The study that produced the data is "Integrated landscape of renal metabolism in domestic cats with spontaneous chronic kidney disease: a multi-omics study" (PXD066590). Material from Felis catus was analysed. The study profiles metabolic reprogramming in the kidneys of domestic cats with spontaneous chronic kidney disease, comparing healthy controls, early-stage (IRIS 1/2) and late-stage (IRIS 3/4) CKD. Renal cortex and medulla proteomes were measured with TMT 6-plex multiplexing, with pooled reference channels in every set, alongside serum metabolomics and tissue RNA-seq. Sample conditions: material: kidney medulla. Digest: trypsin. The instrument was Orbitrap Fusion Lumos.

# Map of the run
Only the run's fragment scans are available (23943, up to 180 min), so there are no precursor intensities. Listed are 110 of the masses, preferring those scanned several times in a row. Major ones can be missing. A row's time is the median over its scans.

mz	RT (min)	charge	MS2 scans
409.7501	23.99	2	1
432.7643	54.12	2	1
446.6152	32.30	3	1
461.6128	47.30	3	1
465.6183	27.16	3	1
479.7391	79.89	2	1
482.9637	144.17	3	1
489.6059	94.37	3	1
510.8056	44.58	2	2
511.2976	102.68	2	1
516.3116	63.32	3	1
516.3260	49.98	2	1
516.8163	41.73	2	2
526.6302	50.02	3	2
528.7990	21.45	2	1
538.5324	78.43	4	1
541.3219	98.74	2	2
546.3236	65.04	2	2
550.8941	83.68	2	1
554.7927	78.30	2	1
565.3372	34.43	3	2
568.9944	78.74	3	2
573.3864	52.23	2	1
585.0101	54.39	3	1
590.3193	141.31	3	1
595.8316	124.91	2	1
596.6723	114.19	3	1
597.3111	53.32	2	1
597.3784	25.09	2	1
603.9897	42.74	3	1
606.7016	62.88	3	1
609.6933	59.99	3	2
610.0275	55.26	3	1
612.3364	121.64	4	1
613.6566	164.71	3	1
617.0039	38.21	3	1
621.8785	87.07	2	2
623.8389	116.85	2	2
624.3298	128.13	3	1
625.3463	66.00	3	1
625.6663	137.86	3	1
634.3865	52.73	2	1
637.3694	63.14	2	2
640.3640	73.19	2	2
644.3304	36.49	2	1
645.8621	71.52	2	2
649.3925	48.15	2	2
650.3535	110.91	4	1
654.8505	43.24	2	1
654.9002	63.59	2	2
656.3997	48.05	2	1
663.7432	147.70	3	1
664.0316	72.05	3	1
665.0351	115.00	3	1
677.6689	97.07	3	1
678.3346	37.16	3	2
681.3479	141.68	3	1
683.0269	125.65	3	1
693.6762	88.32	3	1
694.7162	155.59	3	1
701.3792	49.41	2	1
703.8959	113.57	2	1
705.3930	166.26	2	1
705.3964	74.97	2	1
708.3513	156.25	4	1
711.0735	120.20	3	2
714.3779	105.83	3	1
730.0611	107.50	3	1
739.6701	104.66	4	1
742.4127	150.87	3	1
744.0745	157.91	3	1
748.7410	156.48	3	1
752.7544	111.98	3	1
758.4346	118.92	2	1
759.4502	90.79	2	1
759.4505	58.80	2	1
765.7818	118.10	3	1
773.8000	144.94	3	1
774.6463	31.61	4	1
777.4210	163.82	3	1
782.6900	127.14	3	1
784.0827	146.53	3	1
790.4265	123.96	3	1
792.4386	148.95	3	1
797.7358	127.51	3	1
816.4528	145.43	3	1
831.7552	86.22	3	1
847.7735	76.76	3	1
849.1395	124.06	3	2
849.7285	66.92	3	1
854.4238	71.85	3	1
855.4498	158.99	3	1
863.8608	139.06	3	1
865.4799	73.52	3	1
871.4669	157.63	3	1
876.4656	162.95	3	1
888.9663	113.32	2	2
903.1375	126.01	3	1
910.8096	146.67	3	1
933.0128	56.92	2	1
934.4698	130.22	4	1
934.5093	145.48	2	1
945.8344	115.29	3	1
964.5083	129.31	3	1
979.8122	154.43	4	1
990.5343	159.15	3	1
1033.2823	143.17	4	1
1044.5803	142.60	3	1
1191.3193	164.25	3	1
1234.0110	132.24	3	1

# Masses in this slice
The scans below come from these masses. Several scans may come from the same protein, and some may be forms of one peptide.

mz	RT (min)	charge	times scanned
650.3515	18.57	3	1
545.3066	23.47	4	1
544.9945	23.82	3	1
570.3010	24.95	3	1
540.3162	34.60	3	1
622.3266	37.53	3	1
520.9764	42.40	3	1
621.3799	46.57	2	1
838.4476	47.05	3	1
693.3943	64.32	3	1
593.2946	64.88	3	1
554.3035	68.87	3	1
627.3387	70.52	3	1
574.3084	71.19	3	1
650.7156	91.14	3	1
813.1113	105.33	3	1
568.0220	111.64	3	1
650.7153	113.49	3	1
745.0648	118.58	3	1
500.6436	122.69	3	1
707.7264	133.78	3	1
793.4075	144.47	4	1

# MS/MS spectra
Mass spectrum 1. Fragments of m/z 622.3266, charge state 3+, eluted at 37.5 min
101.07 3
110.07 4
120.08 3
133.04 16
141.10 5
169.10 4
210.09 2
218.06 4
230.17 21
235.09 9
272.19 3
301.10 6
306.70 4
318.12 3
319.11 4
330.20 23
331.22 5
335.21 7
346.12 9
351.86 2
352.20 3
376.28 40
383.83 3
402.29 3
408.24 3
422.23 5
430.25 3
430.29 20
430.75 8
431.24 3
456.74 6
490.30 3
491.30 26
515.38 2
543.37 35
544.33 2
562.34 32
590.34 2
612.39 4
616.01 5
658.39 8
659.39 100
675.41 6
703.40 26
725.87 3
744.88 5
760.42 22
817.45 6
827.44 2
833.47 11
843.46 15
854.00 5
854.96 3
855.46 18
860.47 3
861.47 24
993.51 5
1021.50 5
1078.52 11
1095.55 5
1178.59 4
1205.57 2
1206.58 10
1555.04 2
Rank 1: (tmt)-TVLC(cam)GTC(cam)GQPADK(tmt) 0.99
From: Lamin A/C (LMNA, A0ABI7X8D9)
Identified fragments:
immonium Q: 101.07
immonium C(cam): 133.04
internal-PA-CO: 141.10
internal-PA: 169.10
internal-C(cam)G: 218.06
intact tag: 230.17
internal-C(cam)GT-H2O: 301.10
internal-C(cam)GT: 319.11
y4++: 330.20
b1: 331.22
internal-C(cam)GQ: 346.12
y1: 376.28
a2: 402.29
b2: 430.29
y2: 491.30
a3: 515.38
b3: 543.37
y3-H2O: 544.33
y3: 562.34
y4: 659.39
a4: 675.41
b4: 703.40
b5: 760.42
y6-NH3: 827.44
a6: 833.47
b6-H2O: 843.46
b6: 861.47
a7: 993.51
b7: 1021.50
b8: 1078.52
a9: 1178.59
b9: 1206.58

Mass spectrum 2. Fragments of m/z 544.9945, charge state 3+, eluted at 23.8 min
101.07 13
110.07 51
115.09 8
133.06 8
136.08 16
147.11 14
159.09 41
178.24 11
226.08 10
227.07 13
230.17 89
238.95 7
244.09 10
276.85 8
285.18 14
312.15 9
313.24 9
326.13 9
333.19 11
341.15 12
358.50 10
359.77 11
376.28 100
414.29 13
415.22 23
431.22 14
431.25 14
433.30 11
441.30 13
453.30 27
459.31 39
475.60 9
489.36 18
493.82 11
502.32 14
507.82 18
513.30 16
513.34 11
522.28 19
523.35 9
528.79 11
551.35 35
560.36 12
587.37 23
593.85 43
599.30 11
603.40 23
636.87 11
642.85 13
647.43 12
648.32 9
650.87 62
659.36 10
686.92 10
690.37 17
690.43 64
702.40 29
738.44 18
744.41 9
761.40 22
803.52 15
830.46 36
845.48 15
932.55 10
Rank 1: K(tmt)TQDQISNIK(tmt) 0.99
From: LIM and SH3 domain protein 1 (LASP1, A0ABI8AEI0)
Identified fragments:
immonium Q: 101.07
intact tag: 230.17
b3-H2O++: 285.18
y1: 376.28
b2-H2O: 441.30
b2: 459.31
y2: 489.36
b3: 587.37
y3: 603.40
y4: 690.43
b4: 702.40
y5: 803.52
b5: 830.46

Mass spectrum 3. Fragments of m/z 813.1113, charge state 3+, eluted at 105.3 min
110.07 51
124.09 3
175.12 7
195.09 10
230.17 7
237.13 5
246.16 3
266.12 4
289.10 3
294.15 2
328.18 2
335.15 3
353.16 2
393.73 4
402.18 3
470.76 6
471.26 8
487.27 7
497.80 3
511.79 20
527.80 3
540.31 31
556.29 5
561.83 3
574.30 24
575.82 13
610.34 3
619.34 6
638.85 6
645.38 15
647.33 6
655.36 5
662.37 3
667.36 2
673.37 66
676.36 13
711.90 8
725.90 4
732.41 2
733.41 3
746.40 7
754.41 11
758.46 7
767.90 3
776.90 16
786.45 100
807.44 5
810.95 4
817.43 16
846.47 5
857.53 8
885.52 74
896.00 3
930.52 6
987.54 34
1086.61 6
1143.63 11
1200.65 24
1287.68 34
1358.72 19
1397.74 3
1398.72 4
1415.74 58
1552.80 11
Rank 1: (tmt)-AGESVLVHGASGGVGLAVC(cam)QIAR 0.99
From: Enoyl reductase (ER) domain-containing protein (CRYZ, A0ABI7XTE9)
Identified fragments:
immonium H: 110.07
y1: 175.12
internal-HG: 195.09
intact tag: 230.17
internal-VH: 237.13
y2: 246.16
internal-HGA: 266.12
internal-C(cam)Q: 289.10
internal-VHG: 294.15
internal-HGAS: 353.16
internal-C(cam)QI: 402.18
b3: 487.27
b8++: 511.79
b9++: 540.31
b4-H2O: 556.29
b4: 574.30
b10++: 575.82
b11-H2O++: 610.34
b11++: 619.34
b12-H2O++: 638.85
a5: 645.38
y5: 647.33
b5-H2O: 655.36
b13-H2O++: 667.36
b5: 673.37
b13++: 676.36
b14++: 725.90
y6: 746.40
b15++: 754.41
a6: 758.46
y16-H2O++: 767.90
y16++: 776.90
b6: 786.45
precursor-NH3+++: 807.44
b16++: 810.95
y7: 817.43
b17++: 846.47
a7: 857.53
b7: 885.52
b18++: 896.00
y8: 930.52
y9: 987.54
y10: 1086.61
y11: 1143.63
y12: 1200.65
y13: 1287.68
y14: 1358.72
y15-H2O: 1397.74
y15-NH3: 1398.72
y15: 1415.74
y16: 1552.80

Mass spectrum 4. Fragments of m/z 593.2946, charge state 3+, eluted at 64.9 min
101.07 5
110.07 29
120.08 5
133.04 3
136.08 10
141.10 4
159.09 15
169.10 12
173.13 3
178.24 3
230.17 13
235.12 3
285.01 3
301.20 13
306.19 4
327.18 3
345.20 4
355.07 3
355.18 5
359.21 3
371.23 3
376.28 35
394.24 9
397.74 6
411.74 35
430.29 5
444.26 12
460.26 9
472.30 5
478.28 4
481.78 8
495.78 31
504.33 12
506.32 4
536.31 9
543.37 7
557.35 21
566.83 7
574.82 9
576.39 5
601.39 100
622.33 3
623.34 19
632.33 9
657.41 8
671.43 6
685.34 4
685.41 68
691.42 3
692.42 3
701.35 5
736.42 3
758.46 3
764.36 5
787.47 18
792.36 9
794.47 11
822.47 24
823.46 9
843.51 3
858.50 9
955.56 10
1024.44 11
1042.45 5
Rank 1: (tmt)-EIC(cam)C(cam)YSISC(cam)K(tmt) 0.99
From: ADP-ribosylation factor-like protein 8B (ARL8B, A0ABI7W4C8)
Identified fragments:
immonium C(cam): 133.04
immonium Y: 136.08
intact tag: 230.17
b1: 359.21
y1: 376.28
b2: 472.30
y2: 536.31
y3: 623.34
b3: 632.33
y4: 736.42
a4: 764.36
b4: 792.36
y5: 823.46
b6-H2O: 1024.44
b6: 1042.45
Likely co-fragmented peptide: (tmt)-DVLQHPAWPQK(tmt) [z=3] - b2 444.26, y2 504.33, b3 557.35, y3 601.39, b4 685.41, y4 787.47, b5 822.47, y5 858.50, y6 955.56

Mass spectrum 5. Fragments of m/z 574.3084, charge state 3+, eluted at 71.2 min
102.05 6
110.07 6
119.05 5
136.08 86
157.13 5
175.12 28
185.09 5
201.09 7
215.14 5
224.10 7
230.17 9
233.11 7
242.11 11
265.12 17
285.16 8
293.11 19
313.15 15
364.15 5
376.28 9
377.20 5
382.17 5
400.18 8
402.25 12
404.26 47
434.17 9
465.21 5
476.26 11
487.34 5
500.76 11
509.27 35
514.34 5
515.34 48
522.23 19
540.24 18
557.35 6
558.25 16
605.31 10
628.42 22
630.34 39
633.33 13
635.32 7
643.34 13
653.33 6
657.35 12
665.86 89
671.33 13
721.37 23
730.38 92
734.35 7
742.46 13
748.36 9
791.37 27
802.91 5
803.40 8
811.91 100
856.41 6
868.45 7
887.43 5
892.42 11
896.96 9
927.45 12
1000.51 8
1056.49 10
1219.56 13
Rank 1: (tmt)-TALINSTGEEVAMR 0.99
From: Lamin A/C (LMNA, A0ABI7X8D9)
Identified fragments:
immonium E: 102.05
y1: 175.12
intact tag: 230.17
y3: 377.20
b2: 402.25
y4: 476.26
a3: 487.34
b3: 515.34
y5: 605.31
b4: 628.42
y6: 734.35
b5: 742.46
y7: 791.37
y8: 892.42

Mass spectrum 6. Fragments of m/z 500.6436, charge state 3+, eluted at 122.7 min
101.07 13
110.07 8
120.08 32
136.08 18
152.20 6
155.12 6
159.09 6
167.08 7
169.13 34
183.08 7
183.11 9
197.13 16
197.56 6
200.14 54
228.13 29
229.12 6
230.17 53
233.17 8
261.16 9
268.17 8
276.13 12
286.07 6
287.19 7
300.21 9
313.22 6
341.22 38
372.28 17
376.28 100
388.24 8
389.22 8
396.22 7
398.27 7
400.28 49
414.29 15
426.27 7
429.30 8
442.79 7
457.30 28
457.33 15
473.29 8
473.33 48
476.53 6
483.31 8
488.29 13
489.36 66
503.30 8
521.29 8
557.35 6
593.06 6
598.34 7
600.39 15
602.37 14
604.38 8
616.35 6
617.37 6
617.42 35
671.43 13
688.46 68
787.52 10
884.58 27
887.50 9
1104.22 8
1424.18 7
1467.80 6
Rank 1: NLLFQPVAQLK(tmt) 0.99
From: ATP-dependent 6-phosphofructokinase (PFKP, A0ABI7YTJ9)
Identified fragments:
immonium Q: 101.07
immonium F: 120.08
internal-PV-CO: 169.13
internal-PV: 197.13
a2: 200.14
b2: 228.13
intact tag: 230.17
internal-LF-CO: 233.17
internal-LF: 261.16
internal-PVA: 268.17
internal-FQ: 276.13
a3: 313.22
b3: 341.22
y1: 376.28
internal-LFQ: 389.22
internal-QPVA: 396.22
y6++: 442.79
b4: 488.29
y2: 489.36
b5-H2O: 598.34
y3-NH3: 600.39
b5: 616.35
y3: 617.42
y4-NH3: 671.43
y4: 688.46
y5: 787.52
y6: 884.58

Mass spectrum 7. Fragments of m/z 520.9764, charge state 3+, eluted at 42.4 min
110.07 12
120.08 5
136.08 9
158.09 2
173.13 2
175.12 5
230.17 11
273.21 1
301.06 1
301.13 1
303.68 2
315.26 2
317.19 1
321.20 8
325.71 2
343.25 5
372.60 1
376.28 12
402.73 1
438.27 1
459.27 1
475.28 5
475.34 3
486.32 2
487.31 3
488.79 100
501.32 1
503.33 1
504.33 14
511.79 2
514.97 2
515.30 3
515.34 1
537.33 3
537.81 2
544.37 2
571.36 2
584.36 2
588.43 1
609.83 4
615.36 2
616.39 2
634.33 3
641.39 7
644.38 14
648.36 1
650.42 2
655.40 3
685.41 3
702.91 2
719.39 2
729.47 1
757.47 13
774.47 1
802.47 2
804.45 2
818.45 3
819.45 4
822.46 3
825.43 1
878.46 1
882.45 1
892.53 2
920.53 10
Rank 1: (tmt)-LATELYHQK(tmt) 0.99
From: glutamine--fructose-6-phosphate transaminase (isomerizing) (GFPT1, A0ABI7ZBA2)
Identified fragments:
immonium H: 110.07
immonium Y: 136.08
intact tag: 230.17
a1: 315.26
y3++: 321.20
b1: 343.25
y1: 376.28
y4++: 402.73
y5++: 459.27
y2-H2O: 486.32
y2-NH3: 487.31
y2: 504.33
precursor-H2O+++: 514.97
precursor-NH3+++: 515.30
b3: 515.34
y8++: 609.83
a4: 616.39
y3: 641.39
b4: 644.38
a5: 729.47
b5: 757.47
y4: 804.45
a6: 892.53
b6: 920.53

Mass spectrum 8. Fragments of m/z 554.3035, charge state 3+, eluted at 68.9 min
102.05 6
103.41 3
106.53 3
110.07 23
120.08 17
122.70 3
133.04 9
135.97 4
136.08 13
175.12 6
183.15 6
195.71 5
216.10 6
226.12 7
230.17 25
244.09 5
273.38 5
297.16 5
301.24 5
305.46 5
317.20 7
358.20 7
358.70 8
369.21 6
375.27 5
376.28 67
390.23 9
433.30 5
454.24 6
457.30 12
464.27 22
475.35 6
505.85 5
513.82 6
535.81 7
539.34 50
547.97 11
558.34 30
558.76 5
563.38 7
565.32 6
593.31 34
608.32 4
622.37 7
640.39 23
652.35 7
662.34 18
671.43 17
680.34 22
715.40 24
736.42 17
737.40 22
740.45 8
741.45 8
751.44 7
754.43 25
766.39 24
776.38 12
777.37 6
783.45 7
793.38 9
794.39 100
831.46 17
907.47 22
Rank 1: (tmt)-SFESNLNTYK(tmt) 0.99
From: ATP-dependent 6-phosphofructokinase (PFKP, A0ABI7YTJ9)
Identified fragments:
immonium E: 102.05
immonium F: 120.08
immonium Y: 136.08
internal-NT: 216.10
intact tag: 230.17
b1: 317.20
y4-NH3++: 369.21
y1: 376.28
b2: 464.27
y2: 539.34
a3: 565.32
b3: 593.31
y3-H2O: 622.37
y3: 640.39
a4: 652.35
b4-H2O: 662.34
b4: 680.34
y4-H2O: 736.42
y4-NH3: 737.40
y4: 754.43
a5: 766.39
b5-H2O: 776.38
b5: 794.39
b6: 907.47

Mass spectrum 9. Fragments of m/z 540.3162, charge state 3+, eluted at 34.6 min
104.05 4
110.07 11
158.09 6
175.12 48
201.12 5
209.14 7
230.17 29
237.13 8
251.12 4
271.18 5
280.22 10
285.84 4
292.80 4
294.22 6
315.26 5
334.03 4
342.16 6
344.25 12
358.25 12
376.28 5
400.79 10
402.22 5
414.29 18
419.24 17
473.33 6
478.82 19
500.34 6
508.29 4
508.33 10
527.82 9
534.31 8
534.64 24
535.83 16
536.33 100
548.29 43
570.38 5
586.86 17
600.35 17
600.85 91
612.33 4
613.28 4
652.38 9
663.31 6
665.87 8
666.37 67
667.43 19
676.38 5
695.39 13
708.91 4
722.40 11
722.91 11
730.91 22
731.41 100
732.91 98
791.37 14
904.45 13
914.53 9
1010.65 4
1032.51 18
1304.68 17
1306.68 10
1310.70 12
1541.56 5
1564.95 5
Rank 1: (tmt)-K(tmt)QLQDEMLR 0.99
From: Lamin A/C (LMNA, A0ABI7X8D9)
Identified fragments:
immonium M: 104.05
y1-NH3: 158.09
y1: 175.12
intact tag: 230.17
y2-NH3: 271.18
b1++: 294.22
b2++: 358.25
y3-NH3: 402.22
y3: 419.24
b4++: 478.82
b5-NH3++: 527.82
precursor-H2O+++: 534.31
precursor-NH3+++: 534.64
b5++: 536.33
y4: 548.29
b6++: 600.85
y5: 663.31
b7++: 666.37
b8++: 722.91
y6: 791.37
y7: 904.45
y8: 1032.51

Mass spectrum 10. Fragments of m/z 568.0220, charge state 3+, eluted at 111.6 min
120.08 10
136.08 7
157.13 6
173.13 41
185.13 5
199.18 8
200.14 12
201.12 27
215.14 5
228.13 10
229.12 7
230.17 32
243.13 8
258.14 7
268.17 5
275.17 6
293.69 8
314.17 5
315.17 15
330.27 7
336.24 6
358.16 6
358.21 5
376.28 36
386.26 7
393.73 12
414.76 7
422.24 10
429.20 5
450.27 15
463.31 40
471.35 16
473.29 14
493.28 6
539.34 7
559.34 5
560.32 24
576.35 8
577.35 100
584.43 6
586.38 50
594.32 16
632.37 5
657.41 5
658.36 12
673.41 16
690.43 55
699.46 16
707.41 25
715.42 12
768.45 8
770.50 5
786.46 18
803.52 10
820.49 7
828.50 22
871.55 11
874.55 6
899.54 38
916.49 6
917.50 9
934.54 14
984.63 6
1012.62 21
Rank 1: LK(tmt)DLEALLNSK(tmt) 0.99
From: Lamin A/C (LMNA, A0ABI7X8D9)
Identified fragments:
internal-AL-CO: 157.13
internal-AL: 185.13
internal-LN-CO: 200.14
internal-DL-CO: 201.12
internal-LE-CO: 215.14
internal-LN: 228.13
internal-DL: 229.12
intact tag: 230.17
internal-LE: 243.13
b3++: 293.69
internal-LEA: 314.17
internal-LNS: 315.17
internal-DLE: 358.16
y1: 376.28
b5++: 414.76
internal-DLEA: 429.20
b6++: 450.27
y2: 463.31
b2: 471.35
internal-K(tmt)D: 473.29
y3-H2O: 559.34
y3-NH3: 560.32
y3: 577.35
b3: 586.38
y4-NH3: 673.41
y4: 690.43
b4: 699.46
internal-K(tmt)DLE: 715.42
y5: 803.52
b5: 828.50
a6: 871.55
y6: 874.55
b6: 899.54
a7: 984.63
b7: 1012.62

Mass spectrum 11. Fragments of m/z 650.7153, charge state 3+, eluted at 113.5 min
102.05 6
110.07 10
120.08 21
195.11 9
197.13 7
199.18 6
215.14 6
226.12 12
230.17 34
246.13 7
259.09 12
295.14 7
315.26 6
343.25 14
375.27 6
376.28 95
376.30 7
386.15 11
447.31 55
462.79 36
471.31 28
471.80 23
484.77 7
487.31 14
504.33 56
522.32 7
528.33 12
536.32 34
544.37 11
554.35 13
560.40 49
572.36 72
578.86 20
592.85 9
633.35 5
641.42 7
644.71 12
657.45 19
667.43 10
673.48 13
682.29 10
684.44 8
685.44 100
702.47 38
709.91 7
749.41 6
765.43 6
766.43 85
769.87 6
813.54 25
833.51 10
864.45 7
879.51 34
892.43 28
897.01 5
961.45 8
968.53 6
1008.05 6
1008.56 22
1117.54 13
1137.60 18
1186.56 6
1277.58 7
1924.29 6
Rank 1: LQTLK(tmt)EELDFQK(tmt) 0.85 / LTQLK(tmt)EELDFQK(tmt) 0.15
The peaks leave doubt about the order of one residue pair.
From: Lamin A/C (LMNA, A0ABI7X8D9)
Identified fragments for the leading candidate:
immonium E: 102.05
immonium F: 120.08
intact tag: 230.17
y1: 376.28
b6-H2O++: 462.79
b6++: 471.80
y2-NH3: 487.31
y2: 504.33
b7++: 536.32
b8++: 592.85
precursor-H2O+++: 644.71
y4-NH3: 749.41
y4: 766.43
b5: 813.54
y5: 879.51
y6: 1008.56
y7: 1137.60

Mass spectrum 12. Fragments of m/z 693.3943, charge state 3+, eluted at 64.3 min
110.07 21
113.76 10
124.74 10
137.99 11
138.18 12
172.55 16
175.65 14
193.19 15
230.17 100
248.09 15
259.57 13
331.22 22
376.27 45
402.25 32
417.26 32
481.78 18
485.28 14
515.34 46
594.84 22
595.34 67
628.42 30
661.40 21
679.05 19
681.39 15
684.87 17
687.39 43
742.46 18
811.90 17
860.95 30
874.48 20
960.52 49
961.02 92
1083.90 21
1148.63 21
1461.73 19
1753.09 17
Against scan 5, this peptide measures about 357.26 Da heavier. Shared peaks include scan 5's b2, b3, b4 and b5. Moved by the same mass: that scan's y7 to 1148.63 (y8 here).
Rank 1: (tmt)-TALINSTGEEVAMRK(tmt) 0.99
From: Lamin A/C (LMNA, A0ABI7X8D9)
Identified fragments:
intact tag: 230.17
b1: 331.22
y1: 376.27
b2: 402.25
y5++: 417.26
y6++: 481.78
b3: 515.34
b4: 628.42
precursor-H2O+++: 687.39
b5: 742.46
y14++: 874.48
y8: 1148.63

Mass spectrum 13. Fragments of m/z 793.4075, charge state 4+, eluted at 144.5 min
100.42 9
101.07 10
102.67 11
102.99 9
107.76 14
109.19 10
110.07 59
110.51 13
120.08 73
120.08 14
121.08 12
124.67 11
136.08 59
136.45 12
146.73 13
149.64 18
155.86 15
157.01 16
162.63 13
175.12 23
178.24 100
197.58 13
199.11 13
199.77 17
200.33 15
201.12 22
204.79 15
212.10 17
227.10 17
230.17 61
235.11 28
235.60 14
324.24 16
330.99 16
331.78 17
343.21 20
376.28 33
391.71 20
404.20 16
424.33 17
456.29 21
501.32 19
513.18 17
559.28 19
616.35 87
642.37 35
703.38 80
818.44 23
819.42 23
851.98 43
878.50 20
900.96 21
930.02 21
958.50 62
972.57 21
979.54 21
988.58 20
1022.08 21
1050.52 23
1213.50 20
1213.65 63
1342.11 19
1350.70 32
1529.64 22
Rank 1: (tmt)-TGLDSPTGIDFSDITAHSFTVHWIAPR 0.99
From: Fibronectin (FN1, A0ABI7ZUC0)
Identified fragments:
immonium H: 110.07
immonium F: 120.08
y1: 175.12
intact tag: 230.17
y3: 343.21
y4: 456.29
b3: 501.32
b4: 616.35
y5: 642.37
b5: 703.38
y14++: 818.44
y7: 878.50
b8: 958.50
y8: 979.54
y18++: 1050.52
y10: 1213.65
y11: 1350.70

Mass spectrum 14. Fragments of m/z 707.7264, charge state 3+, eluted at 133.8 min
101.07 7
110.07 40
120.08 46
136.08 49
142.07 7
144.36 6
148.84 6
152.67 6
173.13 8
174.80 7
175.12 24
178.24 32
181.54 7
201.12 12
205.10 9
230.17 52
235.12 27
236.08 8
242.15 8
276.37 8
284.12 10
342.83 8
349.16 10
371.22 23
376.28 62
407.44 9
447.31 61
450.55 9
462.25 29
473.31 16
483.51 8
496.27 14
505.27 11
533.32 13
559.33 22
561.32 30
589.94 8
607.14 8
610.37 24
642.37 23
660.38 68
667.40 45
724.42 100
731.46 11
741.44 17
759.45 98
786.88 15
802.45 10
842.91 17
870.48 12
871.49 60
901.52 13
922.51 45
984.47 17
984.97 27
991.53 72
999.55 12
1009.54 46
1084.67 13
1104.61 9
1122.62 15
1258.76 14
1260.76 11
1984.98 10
Rank 1: (tmt)-ESITVYSLQFGGYAK(tmt) 0.99
From: Heme-binding protein 1 (HEBP1, A0ABI7ZAW6)
Identified fragments:
immonium Q: 101.07
immonium F: 120.08
immonium Y: 136.08
internal-SI-CO: 173.13
internal-SI: 201.12
internal-FG: 205.10
intact tag: 230.17
internal-LQ: 242.15
y1: 376.28
y2: 447.31
b3: 559.33
y3: 610.37
b4-H2O: 642.37
b4: 660.38
y4: 667.40
y5: 724.42
a5: 731.46
b5-H2O: 741.44
b5: 759.45
y6: 871.49
b6: 922.51
b7-H2O: 991.53
y7: 999.55
b7: 1009.54
b8-H2O: 1104.61
b8: 1122.62

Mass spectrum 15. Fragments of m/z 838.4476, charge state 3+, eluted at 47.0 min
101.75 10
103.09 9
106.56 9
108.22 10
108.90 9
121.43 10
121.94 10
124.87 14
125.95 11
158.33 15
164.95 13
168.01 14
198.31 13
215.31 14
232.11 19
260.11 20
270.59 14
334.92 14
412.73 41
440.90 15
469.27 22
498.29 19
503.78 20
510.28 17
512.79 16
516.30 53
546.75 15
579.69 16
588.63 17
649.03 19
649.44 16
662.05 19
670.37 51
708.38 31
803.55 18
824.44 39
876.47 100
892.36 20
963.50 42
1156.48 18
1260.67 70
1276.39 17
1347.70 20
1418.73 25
Rank 1: (tmt)-GAASPGPGLSAASPSLSPAPTPTHR 0.90
From: MICAL like 2 (MICALL2, A0ABI7WA07)
Identified fragments:
b4-H2O: 498.29
y4: 510.28
b4: 516.30
b6: 670.37
y6: 708.38
b8: 824.44
y8: 876.47
y9: 963.50
y12: 1260.67
y13: 1347.70
y14: 1418.73

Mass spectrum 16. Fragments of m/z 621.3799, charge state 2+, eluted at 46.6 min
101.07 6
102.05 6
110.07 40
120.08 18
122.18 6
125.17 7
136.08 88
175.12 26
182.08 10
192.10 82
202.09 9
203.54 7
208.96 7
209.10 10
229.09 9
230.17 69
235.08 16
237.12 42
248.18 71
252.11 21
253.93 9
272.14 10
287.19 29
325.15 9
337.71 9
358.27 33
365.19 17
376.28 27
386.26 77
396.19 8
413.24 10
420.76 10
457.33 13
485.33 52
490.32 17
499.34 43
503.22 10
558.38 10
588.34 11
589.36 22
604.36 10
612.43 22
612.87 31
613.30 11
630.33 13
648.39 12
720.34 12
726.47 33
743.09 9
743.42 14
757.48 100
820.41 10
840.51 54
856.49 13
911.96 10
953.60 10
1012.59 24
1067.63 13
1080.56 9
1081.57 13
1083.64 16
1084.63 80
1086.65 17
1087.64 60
Rank 1: (tmt)-GVLINNINR 0.99
From: Eukaryotic translation initiation factor 2 subunit 1 (EIF2S1, A0ABI8AB23)
Identified fragments:
y1: 175.12
intact tag: 230.17
y2-NH3: 272.14
b1: 287.19
a2: 358.27
b2: 386.26
b3: 499.34
b4: 612.43
precursor-NH3++: 612.87
y5-NH3: 613.30
y5: 630.33
b5: 726.47
y6: 743.42
b6: 840.51
y7: 856.49
b7: 953.60
b8: 1067.63

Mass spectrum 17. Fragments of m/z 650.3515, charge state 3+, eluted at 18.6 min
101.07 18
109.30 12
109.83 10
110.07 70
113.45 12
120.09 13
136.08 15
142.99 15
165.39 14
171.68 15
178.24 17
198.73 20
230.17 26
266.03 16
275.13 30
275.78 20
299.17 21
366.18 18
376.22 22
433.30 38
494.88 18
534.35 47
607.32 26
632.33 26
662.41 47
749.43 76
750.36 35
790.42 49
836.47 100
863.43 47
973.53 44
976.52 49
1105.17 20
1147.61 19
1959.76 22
Rank 1: VAQAHENIIHSSGATGK(tmt) 0.99
From: Enoyl reductase (ER) domain-containing protein (CRYZ, A0ABI7XTE9)
Identified fragments:
immonium Q: 101.07
immonium H: 110.07
intact tag: 230.17
b3: 299.17
y2: 433.30
y3: 534.35
y5: 662.41
y6: 749.43
b7: 750.36
y13++: 790.42
y7: 836.47
b8: 863.43
y8: 973.53
b9: 976.52

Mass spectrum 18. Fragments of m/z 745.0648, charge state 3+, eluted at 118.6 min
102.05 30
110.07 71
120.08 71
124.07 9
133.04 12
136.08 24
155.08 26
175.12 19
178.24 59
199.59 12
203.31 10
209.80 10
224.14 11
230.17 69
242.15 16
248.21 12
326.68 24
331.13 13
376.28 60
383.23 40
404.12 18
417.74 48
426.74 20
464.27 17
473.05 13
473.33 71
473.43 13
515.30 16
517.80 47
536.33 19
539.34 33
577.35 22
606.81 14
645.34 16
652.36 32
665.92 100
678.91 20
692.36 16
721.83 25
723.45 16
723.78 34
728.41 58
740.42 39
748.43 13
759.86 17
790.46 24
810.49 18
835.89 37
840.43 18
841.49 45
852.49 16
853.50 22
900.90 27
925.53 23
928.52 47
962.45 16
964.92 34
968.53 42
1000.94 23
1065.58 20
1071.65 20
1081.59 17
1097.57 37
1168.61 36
Rank 1: (tmt)-AYLYLDEAHSIGALGPTGR 0.99
From: Aminotransferase class I/classII large domain-containing protein (SPTLC2, A0ABI7ZT58)
Identified fragments:
immonium E: 102.05
immonium H: 110.07
immonium Y: 136.08
y1: 175.12
intact tag: 230.17
internal-IGA: 242.15
b2: 464.27
b3: 577.35
y8: 728.41
b4: 740.42
y9: 841.49
b5: 853.50
y10: 928.52
b6: 968.53
y11: 1065.58
b7: 1097.57
b8: 1168.61

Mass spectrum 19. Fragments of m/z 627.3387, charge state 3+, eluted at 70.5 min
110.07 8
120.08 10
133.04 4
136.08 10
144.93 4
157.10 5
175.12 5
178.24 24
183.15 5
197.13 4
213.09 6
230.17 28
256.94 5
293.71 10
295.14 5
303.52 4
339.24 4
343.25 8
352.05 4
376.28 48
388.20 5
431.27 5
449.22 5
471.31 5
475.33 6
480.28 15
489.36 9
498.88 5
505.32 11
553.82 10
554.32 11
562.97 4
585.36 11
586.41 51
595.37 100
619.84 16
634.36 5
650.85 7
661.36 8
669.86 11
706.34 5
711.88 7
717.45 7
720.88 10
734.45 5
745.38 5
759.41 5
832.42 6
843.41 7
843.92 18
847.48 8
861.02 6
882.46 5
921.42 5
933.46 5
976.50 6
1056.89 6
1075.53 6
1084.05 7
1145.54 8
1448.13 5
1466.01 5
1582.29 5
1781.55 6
Rank 1: (tmt)-AGLNC(cam)STETMPIK(tmt) 0.99
From: Eukaryotic translation initiation factor 2 subunit 1 (EIF2S1, A0ABI8AB23)
Identified fragments:
immonium C(cam): 133.04
intact tag: 230.17
y3++: 293.71
y1: 376.28
b3: 471.31
y2: 489.36
b4: 585.36
y3: 586.41
y4: 717.45
b5: 745.38
b6: 832.42
b7: 933.46
b9-H2O: 1145.54

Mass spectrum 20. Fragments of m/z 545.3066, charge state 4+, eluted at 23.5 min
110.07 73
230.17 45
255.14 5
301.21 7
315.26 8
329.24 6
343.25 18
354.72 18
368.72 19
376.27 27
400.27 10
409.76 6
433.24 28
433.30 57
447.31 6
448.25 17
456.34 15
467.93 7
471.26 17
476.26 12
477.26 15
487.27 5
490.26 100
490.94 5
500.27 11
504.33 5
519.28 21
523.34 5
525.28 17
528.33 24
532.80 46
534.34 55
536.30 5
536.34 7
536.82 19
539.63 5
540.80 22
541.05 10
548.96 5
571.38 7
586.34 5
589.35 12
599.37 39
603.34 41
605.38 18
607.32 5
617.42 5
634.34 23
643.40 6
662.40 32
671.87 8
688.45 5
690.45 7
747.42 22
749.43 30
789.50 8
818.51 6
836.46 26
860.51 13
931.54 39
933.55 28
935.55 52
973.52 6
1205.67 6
Relative to scan 17, the neutral mass is about 229.16 Da heavier. The peaks in common include that scan's y2, y3, y5, y6, y7 and y8. Shifted by that mass: that scan's b3 to 528.33, b9 to 1205.67.
Rank 1: (tmt)-VAQAHENIIHSSGATGK(tmt) 0.99
From: Enoyl reductase (ER) domain-containing protein (CRYZ, A0ABI7XTE9)
Identified fragments:
immonium H: 110.07
intact tag: 230.17
b1: 329.24
b5++: 368.72
y1: 376.27
b2: 400.27
b6++: 433.24
y2: 433.30
b10+++: 448.25
b11+++: 477.26
y8++: 487.27
b7++: 490.26
b13+++: 525.28
b3: 528.33
y3: 534.34
precursor-H2O++++: 540.80
precursor-NH3++++: 541.05
b14+++: 548.96
a4: 571.38
b4: 599.37
b9++: 603.34
y4: 605.38
y5: 662.40
b10++: 671.87
y6: 749.43
y7: 836.46
y8: 973.52
b9: 1205.67

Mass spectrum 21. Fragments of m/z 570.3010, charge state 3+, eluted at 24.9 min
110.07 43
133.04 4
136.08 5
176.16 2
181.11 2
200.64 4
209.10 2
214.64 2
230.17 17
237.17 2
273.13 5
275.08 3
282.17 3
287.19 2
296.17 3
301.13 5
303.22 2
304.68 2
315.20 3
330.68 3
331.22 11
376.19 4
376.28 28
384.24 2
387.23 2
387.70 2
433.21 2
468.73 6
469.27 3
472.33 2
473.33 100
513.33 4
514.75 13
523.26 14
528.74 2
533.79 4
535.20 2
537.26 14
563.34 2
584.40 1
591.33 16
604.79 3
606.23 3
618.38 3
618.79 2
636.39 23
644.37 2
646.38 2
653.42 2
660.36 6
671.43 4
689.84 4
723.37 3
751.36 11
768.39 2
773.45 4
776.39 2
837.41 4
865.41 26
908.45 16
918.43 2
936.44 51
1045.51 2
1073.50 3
Rank 1: (tmt)-TPYC(cam)NAHYPK(tmt) 0.99
From: LIM and SH3 domain protein 1 (LASP1, A0ABI8AEI0)
Identified fragments:
immonium H: 110.07
immonium C(cam): 133.04
immonium Y: 136.08
internal-AH-CO: 181.11
internal-AH: 209.10
intact tag: 230.17
y2++: 237.17
internal-HY-CO: 273.13
internal-C(cam)N: 275.08
internal-HY: 301.13
a1: 303.22
b1: 331.22
y1: 376.28
y4++: 387.23
y2: 473.33
b7-NH3++: 528.74
internal-PYC(cam)N: 535.20
b7++: 537.26
a3: 563.34
b3: 591.33
internal-PYC(cam)NA: 606.23
y3-H2O: 618.38
b8++: 618.79
y3: 636.39
y9++: 689.84
a4: 723.37
b4: 751.36
y4: 773.45
a5: 837.41
b5: 865.41
a6: 908.45
b6-H2O: 918.43
b6: 936.44
a7: 1045.51
b7: 1073.50

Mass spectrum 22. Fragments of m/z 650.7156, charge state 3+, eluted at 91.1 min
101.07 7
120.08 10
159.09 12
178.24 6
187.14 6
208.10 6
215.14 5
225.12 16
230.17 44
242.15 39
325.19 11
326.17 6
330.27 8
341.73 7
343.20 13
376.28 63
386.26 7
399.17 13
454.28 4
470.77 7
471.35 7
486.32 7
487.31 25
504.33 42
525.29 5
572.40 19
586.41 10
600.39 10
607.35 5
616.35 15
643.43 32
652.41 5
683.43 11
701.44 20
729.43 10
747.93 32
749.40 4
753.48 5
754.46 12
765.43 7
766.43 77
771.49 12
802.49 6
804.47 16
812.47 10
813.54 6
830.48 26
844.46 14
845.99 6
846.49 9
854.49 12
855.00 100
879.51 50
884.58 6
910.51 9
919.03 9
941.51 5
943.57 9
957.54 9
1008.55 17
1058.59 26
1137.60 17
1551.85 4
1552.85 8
Same precursor as scan 11, but 22 min earlier. The peaks in common include scan 11's b5, y1, y2, y4, y5, y6 and y7.
Rank 1: LQTLK(tmt)EELDFQK(tmt) 0.99
From: Lamin A/C (LMNA, A0ABI7X8D9)
Identified fragments:
immonium Q: 101.07
immonium F: 120.08
internal-TL-CO: 187.14
internal-TL: 215.14
b2-NH3: 225.12
intact tag: 230.17
b2: 242.15
b3-H2O: 325.19
b3-NH3: 326.17
b3: 343.20
y1: 376.28
internal-LK(tmt): 471.35
y2-H2O: 486.32
y2-NH3: 487.31
y2: 504.33
internal-TLK(tmt): 572.40
internal-LK(tmt)E: 600.39
internal-K(tmt)EE: 616.35
internal-TLK(tmt)E: 701.44
internal-LK(tmt)EE: 729.43
y8++: 747.93
y4-NH3: 749.40
y4: 766.43
y9++: 804.47
b5: 813.54
y10-H2O++: 845.99
y10-H2O++ isotope: 846.49
y10++: 855.00
y5: 879.51
y11-NH3++: 910.51
y11++: 919.03
y6: 1008.55
y7: 1137.60

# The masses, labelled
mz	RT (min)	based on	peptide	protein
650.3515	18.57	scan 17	VAQAHENIIHSSGATGK(tmt)	CRYZ
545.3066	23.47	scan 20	(tmt)-VAQAHENIIHSSGATGK(tmt)	CRYZ
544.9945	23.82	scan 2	K(tmt)TQDQISNIK(tmt)	LASP1
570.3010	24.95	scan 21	(tmt)-TPYC(cam)NAHYPK(tmt)	LASP1
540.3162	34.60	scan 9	(tmt)-K(tmt)QLQDEMLR	LMNA
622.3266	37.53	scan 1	(tmt)-TVLC(cam)GTC(cam)GQPADK(tmt)	LMNA
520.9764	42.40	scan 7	(tmt)-LATELYHQK(tmt)	GFPT1
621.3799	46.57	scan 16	(tmt)-GVLINNINR	EIF2S1
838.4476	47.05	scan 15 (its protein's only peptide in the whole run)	(tmt)-GAASPGPGLSAASPSLSPAPTPTHR	MICALL2 (rests on one peptide)
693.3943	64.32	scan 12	(tmt)-TALINSTGEEVAMRK(tmt)	LMNA
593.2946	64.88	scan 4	(tmt)-EIC(cam)C(cam)YSISC(cam)K(tmt)	ARL8B
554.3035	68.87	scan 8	(tmt)-SFESNLNTYK(tmt)	PFKP
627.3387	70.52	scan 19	(tmt)-AGLNC(cam)STETMPIK(tmt)	EIF2S1
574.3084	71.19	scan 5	(tmt)-TALINSTGEEVAMR	LMNA
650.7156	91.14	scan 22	LQTLK(tmt)EELDFQK(tmt)	LMNA
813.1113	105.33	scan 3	(tmt)-AGESVLVHGASGGVGLAVC(cam)QIAR	CRYZ
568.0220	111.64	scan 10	LK(tmt)DLEALLNSK(tmt)	LMNA
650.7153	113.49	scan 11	LQTLK(tmt)EELDFQK(tmt)	LMNA
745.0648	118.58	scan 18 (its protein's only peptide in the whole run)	(tmt)-AYLYLDEAHSIGALGPTGR	SPTLC2 (rests on one peptide)
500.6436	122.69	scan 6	NLLFQPVAQLK(tmt)	PFKP
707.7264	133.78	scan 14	(tmt)-ESITVYSLQFGGYAK(tmt)	HEBP1
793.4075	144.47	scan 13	(tmt)-TGLDSPTGIDFSDITAHSFTVHWIAPR	FN1

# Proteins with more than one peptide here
- Scans 1, 5, 9, 10, 11, 12 and 22: 6 peptides of Lamin A/C (LMNA, A0ABI7X8D9). These scans cover residues 83-93, 130-138, 146-157, 477-491 and 534-546 of its 613 residues.
- Scans 2 and 21: 2 peptides of LIM and SH3 domain protein 1 (LASP1, A0ABI8AEI0). These scans cover residues 50-59 and 112-121 of its 261 residues.
- Scans 3, 17 and 20: 2 peptides of Enoyl reductase (ER) domain-containing protein (CRYZ, A0ABI7XTE9). These scans cover residues 169-191 and 329-345 of its 351 residues.
- Scans 6 and 8: 2 peptides of ATP-dependent 6-phosphofructokinase (PFKP, A0ABI7YTJ9). These scans cover residues 518-527 and 909-919 of its 973 residues.
- Scans 16 and 19: 2 peptides of Eukaryotic translation initiation factor 2 subunit 1 (EIF2S1, A0ABI8AB23). These scans cover residues 174-182 and 214-226 of its 315 residues.